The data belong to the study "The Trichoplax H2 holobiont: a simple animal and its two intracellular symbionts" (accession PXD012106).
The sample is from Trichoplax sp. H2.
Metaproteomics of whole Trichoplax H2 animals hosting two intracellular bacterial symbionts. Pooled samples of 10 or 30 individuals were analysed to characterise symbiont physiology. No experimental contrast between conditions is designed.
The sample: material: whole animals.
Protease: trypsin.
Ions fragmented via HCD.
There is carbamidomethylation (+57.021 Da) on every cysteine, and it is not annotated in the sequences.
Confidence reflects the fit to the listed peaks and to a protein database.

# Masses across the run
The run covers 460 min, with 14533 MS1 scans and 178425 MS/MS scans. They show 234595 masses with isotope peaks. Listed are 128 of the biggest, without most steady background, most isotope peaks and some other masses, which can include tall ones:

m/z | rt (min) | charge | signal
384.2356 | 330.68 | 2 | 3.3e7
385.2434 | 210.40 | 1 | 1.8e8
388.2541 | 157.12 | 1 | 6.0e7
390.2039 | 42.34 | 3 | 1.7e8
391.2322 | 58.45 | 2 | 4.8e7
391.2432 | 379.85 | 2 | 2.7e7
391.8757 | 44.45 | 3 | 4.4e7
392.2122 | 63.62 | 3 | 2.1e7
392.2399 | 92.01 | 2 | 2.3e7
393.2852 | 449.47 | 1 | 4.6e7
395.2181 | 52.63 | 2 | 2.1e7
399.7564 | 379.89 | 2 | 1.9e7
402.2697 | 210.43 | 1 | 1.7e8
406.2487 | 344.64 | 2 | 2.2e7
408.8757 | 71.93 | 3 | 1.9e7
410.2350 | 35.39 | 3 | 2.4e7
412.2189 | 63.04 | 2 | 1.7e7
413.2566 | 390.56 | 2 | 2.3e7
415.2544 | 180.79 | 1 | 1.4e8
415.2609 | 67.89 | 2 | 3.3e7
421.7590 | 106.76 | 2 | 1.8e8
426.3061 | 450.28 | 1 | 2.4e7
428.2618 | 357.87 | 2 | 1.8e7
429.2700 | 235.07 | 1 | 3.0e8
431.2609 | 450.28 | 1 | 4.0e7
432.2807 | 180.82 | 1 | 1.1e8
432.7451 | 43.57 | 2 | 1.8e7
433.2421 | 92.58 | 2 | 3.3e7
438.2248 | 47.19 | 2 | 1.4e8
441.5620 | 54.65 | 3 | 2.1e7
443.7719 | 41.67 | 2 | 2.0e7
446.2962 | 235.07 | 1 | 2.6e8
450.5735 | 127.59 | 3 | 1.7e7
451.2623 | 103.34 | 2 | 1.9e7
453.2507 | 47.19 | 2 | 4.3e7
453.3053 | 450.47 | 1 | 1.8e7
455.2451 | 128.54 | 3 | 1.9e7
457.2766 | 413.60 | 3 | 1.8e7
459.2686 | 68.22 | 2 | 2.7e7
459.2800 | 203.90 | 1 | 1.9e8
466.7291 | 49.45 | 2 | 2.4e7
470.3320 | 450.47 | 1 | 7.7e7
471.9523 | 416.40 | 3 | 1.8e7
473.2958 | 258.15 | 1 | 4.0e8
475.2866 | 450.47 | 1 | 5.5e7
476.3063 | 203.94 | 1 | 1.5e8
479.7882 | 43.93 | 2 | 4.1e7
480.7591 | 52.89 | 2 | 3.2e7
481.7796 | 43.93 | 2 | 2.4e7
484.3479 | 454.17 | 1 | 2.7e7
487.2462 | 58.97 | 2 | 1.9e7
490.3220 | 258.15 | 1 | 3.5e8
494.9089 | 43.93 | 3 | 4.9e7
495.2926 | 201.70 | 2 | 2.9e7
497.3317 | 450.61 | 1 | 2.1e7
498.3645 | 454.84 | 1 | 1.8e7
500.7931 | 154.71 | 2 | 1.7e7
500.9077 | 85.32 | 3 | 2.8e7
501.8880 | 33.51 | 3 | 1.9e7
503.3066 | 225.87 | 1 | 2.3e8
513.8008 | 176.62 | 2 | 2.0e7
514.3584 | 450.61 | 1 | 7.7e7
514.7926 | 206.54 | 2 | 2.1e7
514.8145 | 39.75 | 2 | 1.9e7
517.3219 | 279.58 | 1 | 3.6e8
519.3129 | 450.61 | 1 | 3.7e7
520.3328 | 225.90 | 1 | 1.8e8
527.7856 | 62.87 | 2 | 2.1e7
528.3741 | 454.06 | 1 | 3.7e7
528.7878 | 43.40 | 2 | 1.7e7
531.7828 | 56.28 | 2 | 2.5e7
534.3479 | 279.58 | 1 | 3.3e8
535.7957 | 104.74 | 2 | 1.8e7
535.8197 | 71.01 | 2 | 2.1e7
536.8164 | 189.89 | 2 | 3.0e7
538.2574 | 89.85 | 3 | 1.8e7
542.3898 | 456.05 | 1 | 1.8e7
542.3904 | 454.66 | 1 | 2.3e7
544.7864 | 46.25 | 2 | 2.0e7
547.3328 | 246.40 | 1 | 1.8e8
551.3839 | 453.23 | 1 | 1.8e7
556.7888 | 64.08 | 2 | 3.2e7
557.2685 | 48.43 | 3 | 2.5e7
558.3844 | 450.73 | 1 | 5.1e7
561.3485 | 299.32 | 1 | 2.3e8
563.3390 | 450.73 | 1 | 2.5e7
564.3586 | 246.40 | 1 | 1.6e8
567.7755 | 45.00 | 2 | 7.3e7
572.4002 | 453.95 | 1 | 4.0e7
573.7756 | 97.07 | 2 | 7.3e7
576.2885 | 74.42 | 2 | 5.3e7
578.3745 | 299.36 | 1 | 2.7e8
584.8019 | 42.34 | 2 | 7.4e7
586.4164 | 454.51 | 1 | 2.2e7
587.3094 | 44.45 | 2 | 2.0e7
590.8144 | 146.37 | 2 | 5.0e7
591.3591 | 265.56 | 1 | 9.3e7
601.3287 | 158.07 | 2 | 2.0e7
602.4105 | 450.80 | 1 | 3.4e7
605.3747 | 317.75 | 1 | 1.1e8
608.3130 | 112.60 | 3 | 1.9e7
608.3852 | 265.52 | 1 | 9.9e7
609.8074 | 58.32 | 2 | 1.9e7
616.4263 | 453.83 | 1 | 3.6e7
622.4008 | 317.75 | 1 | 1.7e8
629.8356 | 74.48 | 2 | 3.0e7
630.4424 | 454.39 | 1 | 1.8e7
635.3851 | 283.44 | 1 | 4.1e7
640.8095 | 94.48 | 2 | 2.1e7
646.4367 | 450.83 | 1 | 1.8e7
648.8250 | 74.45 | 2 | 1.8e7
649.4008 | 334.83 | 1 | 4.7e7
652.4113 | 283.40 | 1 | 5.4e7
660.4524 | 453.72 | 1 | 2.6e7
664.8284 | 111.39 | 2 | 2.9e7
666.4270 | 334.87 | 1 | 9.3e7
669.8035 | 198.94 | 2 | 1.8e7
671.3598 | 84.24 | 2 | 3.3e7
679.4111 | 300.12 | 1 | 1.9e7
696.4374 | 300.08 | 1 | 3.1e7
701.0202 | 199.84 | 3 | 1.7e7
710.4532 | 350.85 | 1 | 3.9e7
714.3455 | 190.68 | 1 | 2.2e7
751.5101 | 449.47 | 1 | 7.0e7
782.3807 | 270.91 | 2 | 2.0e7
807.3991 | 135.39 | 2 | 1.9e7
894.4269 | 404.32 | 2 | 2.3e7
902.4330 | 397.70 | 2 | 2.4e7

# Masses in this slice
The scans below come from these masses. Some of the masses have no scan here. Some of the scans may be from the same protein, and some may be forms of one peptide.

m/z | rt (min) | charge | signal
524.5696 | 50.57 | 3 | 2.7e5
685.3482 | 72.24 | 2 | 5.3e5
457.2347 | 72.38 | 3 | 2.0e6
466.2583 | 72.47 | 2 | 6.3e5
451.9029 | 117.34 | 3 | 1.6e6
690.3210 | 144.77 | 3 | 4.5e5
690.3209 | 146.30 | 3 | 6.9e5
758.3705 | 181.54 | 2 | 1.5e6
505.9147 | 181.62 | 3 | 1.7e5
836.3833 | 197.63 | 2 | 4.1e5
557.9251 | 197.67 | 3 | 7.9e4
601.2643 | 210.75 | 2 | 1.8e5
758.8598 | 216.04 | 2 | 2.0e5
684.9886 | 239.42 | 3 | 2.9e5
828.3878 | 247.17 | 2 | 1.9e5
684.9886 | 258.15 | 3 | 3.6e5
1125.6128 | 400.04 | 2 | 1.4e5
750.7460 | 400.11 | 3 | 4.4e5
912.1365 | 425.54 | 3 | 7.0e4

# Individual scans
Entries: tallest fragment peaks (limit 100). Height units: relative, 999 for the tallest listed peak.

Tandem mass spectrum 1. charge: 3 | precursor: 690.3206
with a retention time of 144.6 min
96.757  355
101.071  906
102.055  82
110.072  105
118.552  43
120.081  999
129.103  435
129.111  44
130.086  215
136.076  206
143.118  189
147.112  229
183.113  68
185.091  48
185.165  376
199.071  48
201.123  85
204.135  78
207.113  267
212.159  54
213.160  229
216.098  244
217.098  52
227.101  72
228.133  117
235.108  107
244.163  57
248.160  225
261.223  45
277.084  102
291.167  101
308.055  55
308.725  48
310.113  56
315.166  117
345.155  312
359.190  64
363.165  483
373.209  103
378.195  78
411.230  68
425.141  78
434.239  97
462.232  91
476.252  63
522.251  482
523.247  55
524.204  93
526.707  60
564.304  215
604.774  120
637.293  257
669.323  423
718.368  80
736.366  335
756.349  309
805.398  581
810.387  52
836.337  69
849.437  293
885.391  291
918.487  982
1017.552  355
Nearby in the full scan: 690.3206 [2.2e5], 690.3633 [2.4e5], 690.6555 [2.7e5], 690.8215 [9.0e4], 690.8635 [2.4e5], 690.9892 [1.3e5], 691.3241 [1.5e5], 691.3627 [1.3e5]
Top hit: IVDGHDVISTM[Oxidation]ESFGSSSGK
How sure: 99%
From: Peptidyl-prolyl cis-trans isomerase (TRIADDRAFT_35865, B3RVS0, Trichoplax adhaerens)
Assignments: 102.055 -> E immonium; 110.072 -> H immonium; 120.081 -> F immonium; 129.103 -> y1-H2O; 130.086 -> y1-NH3; 147.112 -> y1; 185.165 -> a2; 204.135 -> y2; 213.160 -> b2; 291.167 -> y3; 310.113 -> internal-DGH; 378.195 -> y4; 425.141 -> internal-DGHD; 522.251 -> y6; 637.293 -> b6; 669.323 -> y7; 736.366 -> b7; 756.349 -> y8; 849.437 -> b8; 885.391 -> y9
Apparently also in the isolation window: FSQVLSNNLETK [z=2] - 235.108 -> b2; 248.160 -> y2; 363.165 -> b3; 462.232 -> b4; 718.368 -> y6; 805.398 -> y7; 918.487 -> y8; 1017.552 -> y9

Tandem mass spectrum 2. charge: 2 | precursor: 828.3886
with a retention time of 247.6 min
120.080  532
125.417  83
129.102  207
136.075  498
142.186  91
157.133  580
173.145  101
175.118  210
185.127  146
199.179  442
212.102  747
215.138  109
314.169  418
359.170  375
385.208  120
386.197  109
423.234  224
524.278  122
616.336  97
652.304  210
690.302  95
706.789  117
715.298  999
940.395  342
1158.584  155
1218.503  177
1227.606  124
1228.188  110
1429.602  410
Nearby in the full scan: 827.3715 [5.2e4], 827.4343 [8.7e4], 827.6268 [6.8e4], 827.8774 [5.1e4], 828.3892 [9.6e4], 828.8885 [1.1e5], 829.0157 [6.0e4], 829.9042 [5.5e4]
Top hit: IIPNFMCQGGDFTR
How sure: 90%
From: Peptidyl-prolyl cis-trans isomerase (TRIADDRAFT_35865, B3RVS0, Trichoplax adhaerens)
Assignments: 120.080 -> F immonium; 175.118 -> y1; 199.179 -> a2; 212.102 -> internal-PN; 359.170 -> internal-PNF; 423.234 -> y3; 652.304 -> y6; 706.789 -> y12-NH3++; 715.298 -> y12++; 940.395 -> y8; 1218.503 -> y10; 1429.602 -> y12

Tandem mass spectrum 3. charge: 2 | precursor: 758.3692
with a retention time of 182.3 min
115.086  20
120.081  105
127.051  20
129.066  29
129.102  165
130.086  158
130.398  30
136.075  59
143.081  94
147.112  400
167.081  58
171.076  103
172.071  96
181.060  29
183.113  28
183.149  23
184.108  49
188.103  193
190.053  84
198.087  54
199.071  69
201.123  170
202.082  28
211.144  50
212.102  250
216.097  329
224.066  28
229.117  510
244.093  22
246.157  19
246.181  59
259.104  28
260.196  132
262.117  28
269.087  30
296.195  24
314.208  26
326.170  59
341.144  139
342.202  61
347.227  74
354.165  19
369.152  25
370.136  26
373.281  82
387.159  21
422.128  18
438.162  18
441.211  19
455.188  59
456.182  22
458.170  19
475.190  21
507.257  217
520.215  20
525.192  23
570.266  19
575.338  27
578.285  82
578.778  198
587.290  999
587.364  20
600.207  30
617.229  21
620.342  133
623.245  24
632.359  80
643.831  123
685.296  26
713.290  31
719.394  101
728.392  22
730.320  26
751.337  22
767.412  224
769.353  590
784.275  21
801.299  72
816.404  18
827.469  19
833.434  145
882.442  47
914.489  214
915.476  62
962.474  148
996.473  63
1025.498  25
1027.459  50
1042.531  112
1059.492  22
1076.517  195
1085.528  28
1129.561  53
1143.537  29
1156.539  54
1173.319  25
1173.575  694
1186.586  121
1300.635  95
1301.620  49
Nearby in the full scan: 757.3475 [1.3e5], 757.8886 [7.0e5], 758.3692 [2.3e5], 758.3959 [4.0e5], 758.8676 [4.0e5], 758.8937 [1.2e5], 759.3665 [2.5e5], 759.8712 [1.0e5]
Top hit: NTNGSQFFICTVK
How sure: 99%
From: Peptidyl-prolyl cis-trans isomerase (TRIADDRAFT_35865, B3RVS0, Trichoplax adhaerens)
Assignments: 120.081 -> F immonium; 129.102 -> y1-H2O; 130.086 -> y1-NH3; 147.112 -> y1; 188.103 -> a2; 198.087 -> b2-H2O; 199.071 -> b2-NH3; 216.097 -> b2; 246.181 -> y2; 259.104 -> internal-NGS; 347.227 -> y3; 369.152 -> b4-H2O; 370.136 -> b4-NH3; 387.159 -> b4; 456.182 -> b5-H2O; 507.257 -> y4; 620.342 -> y5; 767.412 -> y6; 914.489 -> y7; 1025.498 -> y8-NH3; 1042.531 -> y8; 1129.561 -> y9; 1186.586 -> y10; 1300.635 -> y11
Apparently also in the isolation window: IDIPNENSGSDIIK [z=2] - 229.117 -> b2; 260.196 -> y2; 342.202 -> b3; 373.281 -> y3; 575.338 -> y5; 632.359 -> y6; 719.394 -> y7; 833.434 -> y8; 962.474 -> y9; 1076.517 -> y10; 1173.575 -> y11

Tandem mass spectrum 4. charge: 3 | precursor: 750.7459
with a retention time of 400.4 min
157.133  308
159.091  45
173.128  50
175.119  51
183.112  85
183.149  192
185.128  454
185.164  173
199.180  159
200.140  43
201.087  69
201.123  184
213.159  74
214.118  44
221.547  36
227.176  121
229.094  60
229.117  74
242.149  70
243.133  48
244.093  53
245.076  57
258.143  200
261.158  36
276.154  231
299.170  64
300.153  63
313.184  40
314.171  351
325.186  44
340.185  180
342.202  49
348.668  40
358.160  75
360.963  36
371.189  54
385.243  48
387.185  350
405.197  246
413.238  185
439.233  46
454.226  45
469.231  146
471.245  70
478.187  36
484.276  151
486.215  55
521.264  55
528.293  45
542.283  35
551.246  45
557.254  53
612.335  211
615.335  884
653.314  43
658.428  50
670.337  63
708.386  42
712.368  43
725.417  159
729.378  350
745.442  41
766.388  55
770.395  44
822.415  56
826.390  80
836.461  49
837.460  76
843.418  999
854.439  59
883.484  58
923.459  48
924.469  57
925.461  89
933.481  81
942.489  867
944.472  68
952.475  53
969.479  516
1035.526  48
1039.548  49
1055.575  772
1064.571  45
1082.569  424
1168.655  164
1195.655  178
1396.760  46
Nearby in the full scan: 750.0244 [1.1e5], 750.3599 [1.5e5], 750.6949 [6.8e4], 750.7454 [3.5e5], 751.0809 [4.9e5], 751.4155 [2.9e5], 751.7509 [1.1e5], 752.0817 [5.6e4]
Top hit: LAEVAQLEDLLLVNNPIEEK
How sure: 99%
From: Dynein axonemal light chain 1 (TRIADDRAFT_56121, B3RX87, Trichoplax adhaerens)
Assignments: 157.133 -> a2; 185.128 -> b2; 185.164 -> internal-LV-CO; 199.180 -> internal-LL-CO; 201.087 -> internal-AE; 201.123 -> internal-EV-CO; 213.159 -> internal-LV; 214.118 -> internal-VN; 227.176 -> internal-LL; 229.094 -> internal-NN; 229.117 -> internal-EV; 242.149 -> internal-QL; 243.133 -> internal-LE; 245.076 -> internal-ED; 258.143 -> y2-H2O; 276.154 -> y2; 299.170 -> internal-VAQ; 300.153 -> internal-AEV; 313.184 -> internal-AQL; 314.171 -> b3; 325.186 -> internal-NPI; 340.185 -> internal-PIE; 342.202 -> internal-DLL; 358.160 -> internal-LED; 371.189 -> internal-QLE; 385.243 -> a4; 387.185 -> y3-H2O; 405.197 -> y3; 413.238 -> b4; 454.226 -> internal-NPIE; 469.231 -> internal-PIEE; 471.245 -> internal-LEDL; 484.276 -> b5; 486.215 -> internal-QLED; 528.293 -> y9++; 612.335 -> b6; 615.335 -> y5; 708.386 -> b7-NH3; 725.417 -> b7; 729.378 -> y6; 826.390 -> y7-NH3; 843.418 -> y7; 924.469 -> y8-H2O; 925.461 -> y8-NH3; 942.489 -> y8; 969.479 -> b9; 1055.575 -> y9; 1064.571 -> b10-H2O; 1082.569 -> b10; 1168.655 -> y10; 1195.655 -> b11; 1396.760 -> y12

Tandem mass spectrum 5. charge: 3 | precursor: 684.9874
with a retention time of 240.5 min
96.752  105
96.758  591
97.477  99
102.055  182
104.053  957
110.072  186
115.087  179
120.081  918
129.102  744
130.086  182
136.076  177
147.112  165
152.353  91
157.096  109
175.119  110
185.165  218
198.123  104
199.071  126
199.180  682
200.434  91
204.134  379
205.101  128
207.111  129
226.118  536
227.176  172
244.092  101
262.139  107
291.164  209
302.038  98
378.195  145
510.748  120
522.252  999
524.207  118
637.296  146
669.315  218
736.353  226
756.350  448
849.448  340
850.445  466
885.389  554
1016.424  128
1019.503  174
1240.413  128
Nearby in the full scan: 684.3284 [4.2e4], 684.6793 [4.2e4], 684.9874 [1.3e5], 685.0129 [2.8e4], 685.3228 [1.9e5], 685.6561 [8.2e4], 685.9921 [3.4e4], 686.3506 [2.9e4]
Relative to scan 1, the neutral mass is about 16.00 Da lighter. The peaks in common include that scan's y1, y2, y3, y4, y6, y7, y8 and y9.
Top hit: IVDGHDVISTMESFGSSSGK
How sure: 99%
From: Peptidyl-prolyl cis-trans isomerase (TRIADDRAFT_35865, B3RVS0, Trichoplax adhaerens)
Assignments: 102.055 -> E immonium; 104.053 -> M immonium; 110.072 -> H immonium; 120.081 -> F immonium; 129.102 -> y1-H2O; 130.086 -> y1-NH3; 147.112 -> y1; 185.165 -> a2; 204.134 -> y2; 291.164 -> y3; 378.195 -> y4; 522.252 -> y6; 637.296 -> b6; 669.315 -> y7; 736.353 -> b7; 756.350 -> y8; 849.448 -> b8; 885.389 -> y9; 1016.424 -> y10; 1019.503 -> b10-H2O

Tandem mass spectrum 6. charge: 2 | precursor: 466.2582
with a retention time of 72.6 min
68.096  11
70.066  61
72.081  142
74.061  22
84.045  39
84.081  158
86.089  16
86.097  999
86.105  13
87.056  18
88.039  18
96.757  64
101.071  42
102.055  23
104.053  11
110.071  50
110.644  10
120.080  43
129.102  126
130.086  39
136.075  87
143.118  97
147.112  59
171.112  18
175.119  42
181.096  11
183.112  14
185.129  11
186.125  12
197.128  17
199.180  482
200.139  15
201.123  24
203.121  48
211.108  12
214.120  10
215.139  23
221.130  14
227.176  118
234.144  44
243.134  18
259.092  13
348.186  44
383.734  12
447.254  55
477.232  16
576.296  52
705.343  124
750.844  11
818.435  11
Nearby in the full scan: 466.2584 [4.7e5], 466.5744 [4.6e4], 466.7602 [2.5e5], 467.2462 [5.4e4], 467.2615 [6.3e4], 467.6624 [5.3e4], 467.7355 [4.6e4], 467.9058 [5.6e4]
Top hit: LLEEVNSK
How sure: 99%
From: Programmed cell death protein 5 (TRIADDRAFT_55528, B3RV51, Trichoplax adhaerens)
Assignments: 72.081 -> V immonium; 84.045 -> E-H2O immonium; 84.081 -> K-NH3 immonium; 86.097 -> L/I immonium; 87.056 -> N immonium; 102.055 -> E immonium; 129.102 -> y1-H2O; 130.086 -> y1-NH3; 147.112 -> y1; 186.125 -> internal-VN-CO; 199.180 -> a2; 214.120 -> internal-VN; 215.139 -> internal-LE-CO; 227.176 -> b2; 234.144 -> y2; 243.134 -> internal-LE; 259.092 -> internal-EE; 348.186 -> y3; 447.254 -> y4; 576.296 -> y5; 705.343 -> y6; 818.435 -> y7

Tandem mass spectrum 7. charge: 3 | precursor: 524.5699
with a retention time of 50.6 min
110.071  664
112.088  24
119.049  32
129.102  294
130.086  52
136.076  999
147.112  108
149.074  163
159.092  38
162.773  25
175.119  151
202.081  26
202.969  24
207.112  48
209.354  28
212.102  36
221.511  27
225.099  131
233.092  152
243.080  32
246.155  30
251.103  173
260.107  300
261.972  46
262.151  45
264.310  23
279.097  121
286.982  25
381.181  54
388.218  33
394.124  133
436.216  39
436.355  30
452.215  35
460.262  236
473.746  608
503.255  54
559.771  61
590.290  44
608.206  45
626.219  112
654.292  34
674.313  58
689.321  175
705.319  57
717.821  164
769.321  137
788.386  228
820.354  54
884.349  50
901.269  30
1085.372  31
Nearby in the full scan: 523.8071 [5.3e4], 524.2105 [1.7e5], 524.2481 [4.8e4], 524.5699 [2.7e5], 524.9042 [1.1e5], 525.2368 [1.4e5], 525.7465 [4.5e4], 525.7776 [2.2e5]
Top hit: HSNDGDWRDQVSR
How sure: 99%
From: Dynein axonemal light chain 1 (TRIADDRAFT_56121, B3RX87, Trichoplax adhaerens)
Assignments: 110.071 -> H immonium; 112.088 -> R-NH3 immonium; 159.092 -> W immonium; 175.119 -> y1; 225.099 -> b2; 262.151 -> y2; 473.746 -> y7++; 559.771 -> y9++; 608.206 -> b6-H2O; 626.219 -> b6; 674.313 -> y11++; 717.821 -> y12++
Apparently also in the isolation window: YDDMAASM[Oxidation]K [z=2] - 147.112 -> y1; 279.097 -> b2; 381.181 -> y3; 394.124 -> b3; 452.215 -> y4; 654.292 -> y6; 769.321 -> y7; 884.349 -> y8

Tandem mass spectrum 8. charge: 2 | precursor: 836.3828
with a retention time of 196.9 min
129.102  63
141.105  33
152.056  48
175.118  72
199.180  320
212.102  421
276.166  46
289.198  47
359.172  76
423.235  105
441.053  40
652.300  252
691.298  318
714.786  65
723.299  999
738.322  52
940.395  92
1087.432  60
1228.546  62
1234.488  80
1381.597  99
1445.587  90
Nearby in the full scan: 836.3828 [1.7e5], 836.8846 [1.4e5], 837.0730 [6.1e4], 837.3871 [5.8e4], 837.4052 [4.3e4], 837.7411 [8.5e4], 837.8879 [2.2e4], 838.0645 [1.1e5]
Against scan 2, the neutral mass is about 15.99 Da heavier. Recurring here: scan 2's y1, y3, y6 and y8. Shifted by that mass, divided by the ion's charge: scan 2's y10 to 1234.488, y12 to 1445.587, y12++ to 723.299.
Top hit: IIPNFM[Oxidation]CQGGDFTR
How sure: 99%
From: Peptidyl-prolyl cis-trans isomerase (TRIADDRAFT_35865, B3RVS0, Trichoplax adhaerens)
Assignments: 175.118 -> y1; 199.180 -> a2; 212.102 -> internal-PN; 276.166 -> y2; 359.172 -> internal-PNF; 423.235 -> y3; 652.300 -> y6; 691.298 -> y12-CH4SO++; 714.786 -> y12-NH3++; 723.299 -> y12++; 940.395 -> y8; 1087.432 -> y9; 1234.488 -> y10; 1381.597 -> y12-CH4SO; 1445.587 -> y12

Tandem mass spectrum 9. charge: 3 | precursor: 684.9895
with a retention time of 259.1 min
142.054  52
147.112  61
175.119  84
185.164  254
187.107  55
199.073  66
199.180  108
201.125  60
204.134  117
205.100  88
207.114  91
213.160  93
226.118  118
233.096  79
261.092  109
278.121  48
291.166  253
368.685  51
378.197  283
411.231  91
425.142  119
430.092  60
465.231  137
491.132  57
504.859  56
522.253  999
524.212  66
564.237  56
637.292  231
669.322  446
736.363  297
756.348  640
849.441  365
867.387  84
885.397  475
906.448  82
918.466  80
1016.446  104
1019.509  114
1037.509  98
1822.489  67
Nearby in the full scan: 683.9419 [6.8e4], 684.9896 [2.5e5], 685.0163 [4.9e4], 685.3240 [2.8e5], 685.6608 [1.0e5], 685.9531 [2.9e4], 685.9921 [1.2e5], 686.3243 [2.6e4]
The same precursor as scan 5, but 19 min later. The peaks in common include that scan's y2, y3, y4, y6, y7, y8, y9 and y10.
Top hit: IVDGHDVISTMESFGSSSGK
How sure: 99%
From: Peptidyl-prolyl cis-trans isomerase (TRIADDRAFT_35865, B3RVS0, Trichoplax adhaerens)
Assignments: 147.112 -> y1; 185.164 -> a2; 187.107 -> y2-NH3; 201.125 -> internal-IS; 204.134 -> y2; 205.100 -> internal-TM-CO; 213.160 -> b2; 233.096 -> internal-TM; 261.092 -> internal-ME; 291.166 -> y3; 368.685 -> b7++; 378.197 -> y4; 425.142 -> internal-DGHD; 465.231 -> y5; 522.253 -> y6; 637.292 -> b6; 669.322 -> y7; 736.363 -> b7; 756.348 -> y8; 849.441 -> b8; 867.387 -> y9-H2O; 885.397 -> y9; 918.466 -> b9-H2O; 1016.446 -> y10; 1019.509 -> b10-H2O; 1037.509 -> b10

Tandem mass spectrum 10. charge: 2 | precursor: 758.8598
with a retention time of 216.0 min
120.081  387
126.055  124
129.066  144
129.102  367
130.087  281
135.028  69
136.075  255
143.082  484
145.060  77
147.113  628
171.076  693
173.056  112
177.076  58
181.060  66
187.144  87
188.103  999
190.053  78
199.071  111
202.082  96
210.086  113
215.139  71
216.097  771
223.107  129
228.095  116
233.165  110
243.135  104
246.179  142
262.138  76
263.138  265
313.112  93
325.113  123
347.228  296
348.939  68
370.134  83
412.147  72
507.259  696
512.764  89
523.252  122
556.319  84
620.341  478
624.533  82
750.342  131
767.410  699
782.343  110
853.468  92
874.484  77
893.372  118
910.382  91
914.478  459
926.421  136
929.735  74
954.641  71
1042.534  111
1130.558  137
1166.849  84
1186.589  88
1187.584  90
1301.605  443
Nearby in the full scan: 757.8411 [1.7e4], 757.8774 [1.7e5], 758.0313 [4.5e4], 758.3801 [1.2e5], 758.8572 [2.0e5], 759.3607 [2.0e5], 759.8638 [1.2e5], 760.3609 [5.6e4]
Relative to scan 3, this peptide measures about 0.98 Da heavier. The peaks in common include scan 3's y2, y3, y4, y5, y6, y7, y8 and y10. Moved by the same mass: that scan's y11 to 1301.605.
Top hit: NTN[Deamidated]GSQFFICTVK
How sure: 95%
From: Peptidyl-prolyl cis-trans isomerase (TRIADDRAFT_35865, B3RVS0, Trichoplax adhaerens)
Assignments: 120.081 -> F immonium; 129.102 -> y1-H2O; 130.087 -> y1-NH3; 145.060 -> internal-GS; 147.113 -> y1; 173.056 -> internal-N[Deamidated]G; 188.103 -> a2; 199.071 -> b2-NH3; 216.097 -> b2; 246.179 -> y2; 313.112 -> b3-H2O; 347.228 -> y3; 370.134 -> b4-H2O; 507.259 -> y4; 512.764 -> y8-H2O++; 620.341 -> y5; 750.342 -> p-NH3++; 767.410 -> y6; 914.478 -> y7; 1042.534 -> y8; 1186.589 -> y10; 1187.584 -> y10 isotope; 1301.605 -> y11

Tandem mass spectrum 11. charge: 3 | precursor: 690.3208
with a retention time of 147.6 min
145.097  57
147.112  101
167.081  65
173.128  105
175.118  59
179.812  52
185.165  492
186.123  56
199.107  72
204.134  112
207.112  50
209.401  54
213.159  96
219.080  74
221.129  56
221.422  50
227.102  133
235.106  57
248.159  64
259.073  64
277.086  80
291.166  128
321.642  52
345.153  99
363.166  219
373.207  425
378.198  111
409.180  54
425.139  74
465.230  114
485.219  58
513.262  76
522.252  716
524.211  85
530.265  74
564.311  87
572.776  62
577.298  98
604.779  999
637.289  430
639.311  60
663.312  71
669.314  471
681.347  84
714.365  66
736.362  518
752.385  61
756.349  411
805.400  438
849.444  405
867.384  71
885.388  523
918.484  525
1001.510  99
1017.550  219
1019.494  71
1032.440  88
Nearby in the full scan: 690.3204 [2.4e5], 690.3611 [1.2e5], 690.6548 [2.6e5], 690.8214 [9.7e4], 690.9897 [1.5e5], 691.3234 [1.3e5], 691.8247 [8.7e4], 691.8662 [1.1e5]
Same precursor as scan 1, but 3 min later. Recurring here: scan 1's y1, y2, y3, y4, y6, y7, y8 and y9.
Top hit: IVDGHDVISTM[Oxidation]ESFGSSSGK
How sure: 99%
From: Peptidyl-prolyl cis-trans isomerase (TRIADDRAFT_35865, B3RVS0, Trichoplax adhaerens)
Assignments: 147.112 -> y1; 185.165 -> a2; 186.123 -> y2-H2O; 204.134 -> y2; 213.159 -> b2; 259.073 -> internal-M[Oxidation]E-H2O; 277.086 -> internal-M[Oxidation]E; 291.166 -> y3; 378.198 -> y4; 409.180 -> internal-VDGH; 425.139 -> internal-DGHD; 465.230 -> y5; 522.252 -> y6; 637.289 -> b6; 669.314 -> y7; 736.362 -> b7; 756.349 -> y8; 849.444 -> b8; 867.384 -> y9-H2O; 885.388 -> y9; 1032.440 -> y10
Apparently also in the isolation window: FSQVLSNNLETK [z=2] - 235.106 -> b2; 248.159 -> y2; 363.166 -> b3; 805.400 -> y7; 918.484 -> y8; 1017.550 -> y9

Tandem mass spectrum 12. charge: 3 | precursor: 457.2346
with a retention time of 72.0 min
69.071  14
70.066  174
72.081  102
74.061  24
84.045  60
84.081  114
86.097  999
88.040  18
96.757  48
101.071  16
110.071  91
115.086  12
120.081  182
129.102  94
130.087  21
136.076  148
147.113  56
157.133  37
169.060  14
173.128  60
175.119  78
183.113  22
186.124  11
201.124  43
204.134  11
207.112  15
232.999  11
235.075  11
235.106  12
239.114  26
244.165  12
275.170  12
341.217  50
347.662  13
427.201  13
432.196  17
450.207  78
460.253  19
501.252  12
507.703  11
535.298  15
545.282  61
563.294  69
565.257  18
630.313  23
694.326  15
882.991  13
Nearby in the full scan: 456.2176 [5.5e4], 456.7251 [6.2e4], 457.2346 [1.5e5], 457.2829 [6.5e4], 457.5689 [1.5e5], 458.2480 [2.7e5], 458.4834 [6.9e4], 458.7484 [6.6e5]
Top hit: HTGPGILSM[Oxidation]ANAGK
How sure: 99%
From: Peptidyl-prolyl cis-trans isomerase (TRIADDRAFT_35865, B3RVS0, Trichoplax adhaerens)
Assignments: 70.066 -> P immonium; 74.061 -> y1++; 84.081 -> K-NH3 immonium; 86.097 -> L/I immonium; 110.071 -> H immonium; 129.102 -> y1-H2O; 130.087 -> y1-NH3; 147.113 -> y1; 173.128 -> internal-LS-CO; 183.113 -> internal-LS-H2O; 186.124 -> y2-H2O; 201.124 -> internal-LS; 204.134 -> y2; 235.075 -> internal-SM[Oxidation]; 239.114 -> b2; 275.170 -> y3; 347.662 -> y7++; 432.196 -> b5-H2O; 450.207 -> b5; 460.253 -> y5; 535.298 -> a6; 545.282 -> b6-H2O; 563.294 -> b6; 694.326 -> y7

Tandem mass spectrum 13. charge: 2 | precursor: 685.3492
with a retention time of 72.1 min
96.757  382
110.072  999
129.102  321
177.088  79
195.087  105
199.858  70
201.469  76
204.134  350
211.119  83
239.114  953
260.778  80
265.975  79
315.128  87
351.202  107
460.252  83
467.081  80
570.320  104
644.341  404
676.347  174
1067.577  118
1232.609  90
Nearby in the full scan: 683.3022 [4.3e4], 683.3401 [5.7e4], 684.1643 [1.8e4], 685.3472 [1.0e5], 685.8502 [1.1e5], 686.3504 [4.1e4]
Same neutral mass as scan 12, in a different charge state and at about the same time. Shared peaks include scan 12's b2, y2 and y5.
Top hit: HTGPGILSM[Oxidation]ANAGK
How sure: 90%
From: Peptidyl-prolyl cis-trans isomerase (TRIADDRAFT_35865, B3RVS0, Trichoplax adhaerens)
Assignments: 110.072 -> H immonium; 129.102 -> y1-H2O; 204.134 -> y2; 211.119 -> a2; 239.114 -> b2; 460.252 -> y5; 676.347 -> p-H2O++; 1232.609 -> y13

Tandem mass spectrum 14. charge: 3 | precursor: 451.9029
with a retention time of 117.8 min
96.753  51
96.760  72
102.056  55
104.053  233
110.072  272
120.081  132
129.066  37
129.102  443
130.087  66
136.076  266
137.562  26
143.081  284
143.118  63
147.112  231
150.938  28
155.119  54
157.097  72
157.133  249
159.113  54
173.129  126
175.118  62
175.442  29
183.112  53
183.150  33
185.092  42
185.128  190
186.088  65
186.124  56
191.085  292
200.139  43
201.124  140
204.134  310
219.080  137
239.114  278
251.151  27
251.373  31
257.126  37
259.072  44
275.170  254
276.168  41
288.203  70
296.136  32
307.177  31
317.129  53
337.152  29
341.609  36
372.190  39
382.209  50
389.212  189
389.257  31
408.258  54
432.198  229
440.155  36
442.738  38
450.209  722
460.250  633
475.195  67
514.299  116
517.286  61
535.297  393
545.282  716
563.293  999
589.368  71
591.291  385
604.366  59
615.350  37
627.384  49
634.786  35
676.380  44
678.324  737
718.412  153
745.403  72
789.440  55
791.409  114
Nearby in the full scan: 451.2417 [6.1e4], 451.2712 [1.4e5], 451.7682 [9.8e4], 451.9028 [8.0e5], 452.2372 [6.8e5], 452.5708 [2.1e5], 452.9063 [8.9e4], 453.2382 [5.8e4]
Against scan 12, this peptide measures about 16.00 Da lighter. The peaks in common include that scan's b2, b5, b6, y1, y2, y3 and y5. Moved by the same mass: that scan's y7 to 678.324.
Top hit: HTGPGILSMANAGK
How sure: 99%
From: Peptidyl-prolyl cis-trans isomerase (TRIADDRAFT_35865, B3RVS0, Trichoplax adhaerens)
Assignments: 104.053 -> M immonium; 110.072 -> H immonium; 129.066 -> internal-AG; 129.102 -> y1-H2O; 130.087 -> y1-NH3; 147.112 -> y1; 173.129 -> internal-LS-CO; 183.112 -> internal-LS-H2O; 186.088 -> internal-AN; 186.124 -> y2-H2O; 191.085 -> internal-SM-CO; 201.124 -> internal-LS; 204.134 -> y2; 219.080 -> internal-SM; 239.114 -> b2; 257.126 -> internal-ANA; 275.170 -> y3; 296.136 -> b3; 317.129 -> internal-MAN; 372.190 -> y4-NH3; 382.209 -> b8++; 389.212 -> y4; 432.198 -> b5-H2O; 450.209 -> b5; 460.250 -> y5; 535.297 -> a6; 545.282 -> b6-H2O; 563.293 -> b6; 591.291 -> y6; 676.380 -> b7; 678.324 -> y7; 745.403 -> b8-H2O; 791.409 -> y8

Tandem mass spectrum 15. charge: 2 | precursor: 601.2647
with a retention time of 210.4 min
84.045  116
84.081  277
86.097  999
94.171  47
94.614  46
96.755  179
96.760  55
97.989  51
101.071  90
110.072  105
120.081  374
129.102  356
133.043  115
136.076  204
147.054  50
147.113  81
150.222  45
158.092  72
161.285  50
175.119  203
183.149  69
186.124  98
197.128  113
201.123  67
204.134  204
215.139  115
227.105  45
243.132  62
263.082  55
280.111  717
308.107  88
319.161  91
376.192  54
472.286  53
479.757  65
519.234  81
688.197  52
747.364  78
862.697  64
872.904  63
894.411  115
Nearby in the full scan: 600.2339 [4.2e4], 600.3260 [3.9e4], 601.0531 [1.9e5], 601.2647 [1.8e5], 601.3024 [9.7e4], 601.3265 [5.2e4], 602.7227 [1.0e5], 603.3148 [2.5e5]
Top hit: CFFDIEADGK
How sure: 99%
From: Peptidyl-prolyl cis-trans isomerase (TRIADDRAFT_35865, B3RVS0, Trichoplax adhaerens)
Assignments: 84.045 -> E-H2O immonium; 84.081 -> K-NH3 immonium; 86.097 -> L/I immonium; 120.081 -> F immonium; 129.102 -> y1-H2O; 133.043 -> a1; 147.113 -> y1; 186.124 -> y2-H2O; 204.134 -> y2; 215.139 -> internal-IE-CO; 243.132 -> internal-IE; 280.111 -> a2; 308.107 -> b2; 319.161 -> y3; 519.234 -> y5; 747.364 -> y7; 894.411 -> y8

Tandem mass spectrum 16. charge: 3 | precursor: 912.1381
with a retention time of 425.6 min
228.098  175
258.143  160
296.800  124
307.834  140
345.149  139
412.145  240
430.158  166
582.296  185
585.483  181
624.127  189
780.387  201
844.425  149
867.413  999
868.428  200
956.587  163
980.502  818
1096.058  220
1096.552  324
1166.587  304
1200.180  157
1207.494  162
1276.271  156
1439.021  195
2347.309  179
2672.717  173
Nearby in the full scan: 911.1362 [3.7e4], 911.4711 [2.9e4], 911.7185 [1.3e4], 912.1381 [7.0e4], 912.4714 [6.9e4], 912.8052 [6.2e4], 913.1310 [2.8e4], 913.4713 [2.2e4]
Top hit: SLNGVEVLGDTLEQLWISYNNIEK
How sure: 60%
Other candidates: something else - 40%
From: Dynein axonemal light chain 1 (TRIADDRAFT_56121, B3RX87, Trichoplax adhaerens), if the peptide is right
Assignments: 258.143 -> y2-H2O; 582.296 -> b6-H2O; 780.387 -> y6; 867.413 -> y7; 980.502 -> y8; 1166.587 -> y9

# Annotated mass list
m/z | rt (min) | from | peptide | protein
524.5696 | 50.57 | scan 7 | HSNDGDWRDQVSR | Dynein axonemal light chain 1 (B3RX87)
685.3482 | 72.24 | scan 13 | HTGPGILSM[Oxidation]ANAGK | Peptidyl-prolyl cis-trans isomerase (B3RVS0)
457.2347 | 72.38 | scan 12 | HTGPGILSM[Oxidation]ANAGK | Peptidyl-prolyl cis-trans isomerase (B3RVS0)
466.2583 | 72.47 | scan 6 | LLEEVNSK | Programmed cell death protein 5 (B3RV51)
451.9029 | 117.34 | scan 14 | HTGPGILSMANAGK | Peptidyl-prolyl cis-trans isomerase (B3RVS0)
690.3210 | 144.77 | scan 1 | IVDGHDVISTM[Oxidation]ESFGSSSGK | Peptidyl-prolyl cis-trans isomerase (B3RVS0)
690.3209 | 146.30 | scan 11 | IVDGHDVISTM[Oxidation]ESFGSSSGK | Peptidyl-prolyl cis-trans isomerase (B3RVS0)
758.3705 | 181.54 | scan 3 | NTNGSQFFICTVK | Peptidyl-prolyl cis-trans isomerase (B3RVS0)
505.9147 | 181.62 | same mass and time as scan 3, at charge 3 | NTNGSQFFICTVK | Peptidyl-prolyl cis-trans isomerase (B3RVS0)
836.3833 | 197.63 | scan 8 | IIPNFM[Oxidation]CQGGDFTR | Peptidyl-prolyl cis-trans isomerase (B3RVS0)
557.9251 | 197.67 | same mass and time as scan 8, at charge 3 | IIPNFM[Oxidation]CQGGDFTR | Peptidyl-prolyl cis-trans isomerase (B3RVS0)
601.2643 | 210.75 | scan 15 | CFFDIEADGK | Peptidyl-prolyl cis-trans isomerase (B3RVS0)
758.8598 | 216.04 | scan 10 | NTN[Deamidated]GSQFFICTVK | Peptidyl-prolyl cis-trans isomerase (B3RVS0)
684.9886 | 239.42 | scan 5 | IVDGHDVISTMESFGSSSGK | Peptidyl-prolyl cis-trans isomerase (B3RVS0)
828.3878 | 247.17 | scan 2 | IIPNFMCQGGDFTR | Peptidyl-prolyl cis-trans isomerase (B3RVS0)
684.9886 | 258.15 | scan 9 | IVDGHDVISTMESFGSSSGK | Peptidyl-prolyl cis-trans isomerase (B3RVS0)
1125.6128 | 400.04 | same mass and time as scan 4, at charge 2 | LAEVAQLEDLLLVNNPIEEK | Dynein axonemal light chain 1 (B3RX87)
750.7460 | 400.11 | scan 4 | LAEVAQLEDLLLVNNPIEEK | Dynein axonemal light chain 1 (B3RX87)
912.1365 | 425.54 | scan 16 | SLNGVEVLGDTLEQLWISYNNIEK (uncertain) | Dynein axonemal light chain 1 (B3RX87), if the peptide is right

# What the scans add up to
- Scans 1, 2, 3, 5, 8, 9, 10, 11, 12, 13, 14 and 15: 5 peptides of Peptidyl-prolyl cis-trans isomerase (TRIADDRAFT_35865, B3RVS0, Trichoplax adhaerens). These scans cover residues 6-15, 56-69, 92-118 and 132-151 of its 164 residues.
- Scans 4 and 7: 2 peptides of Dynein axonemal light chain 1 (TRIADDRAFT_56121, B3RX87, Trichoplax adhaerens). These scans cover residues 136-168 of its 194 residues. Scan 16 may belong here too.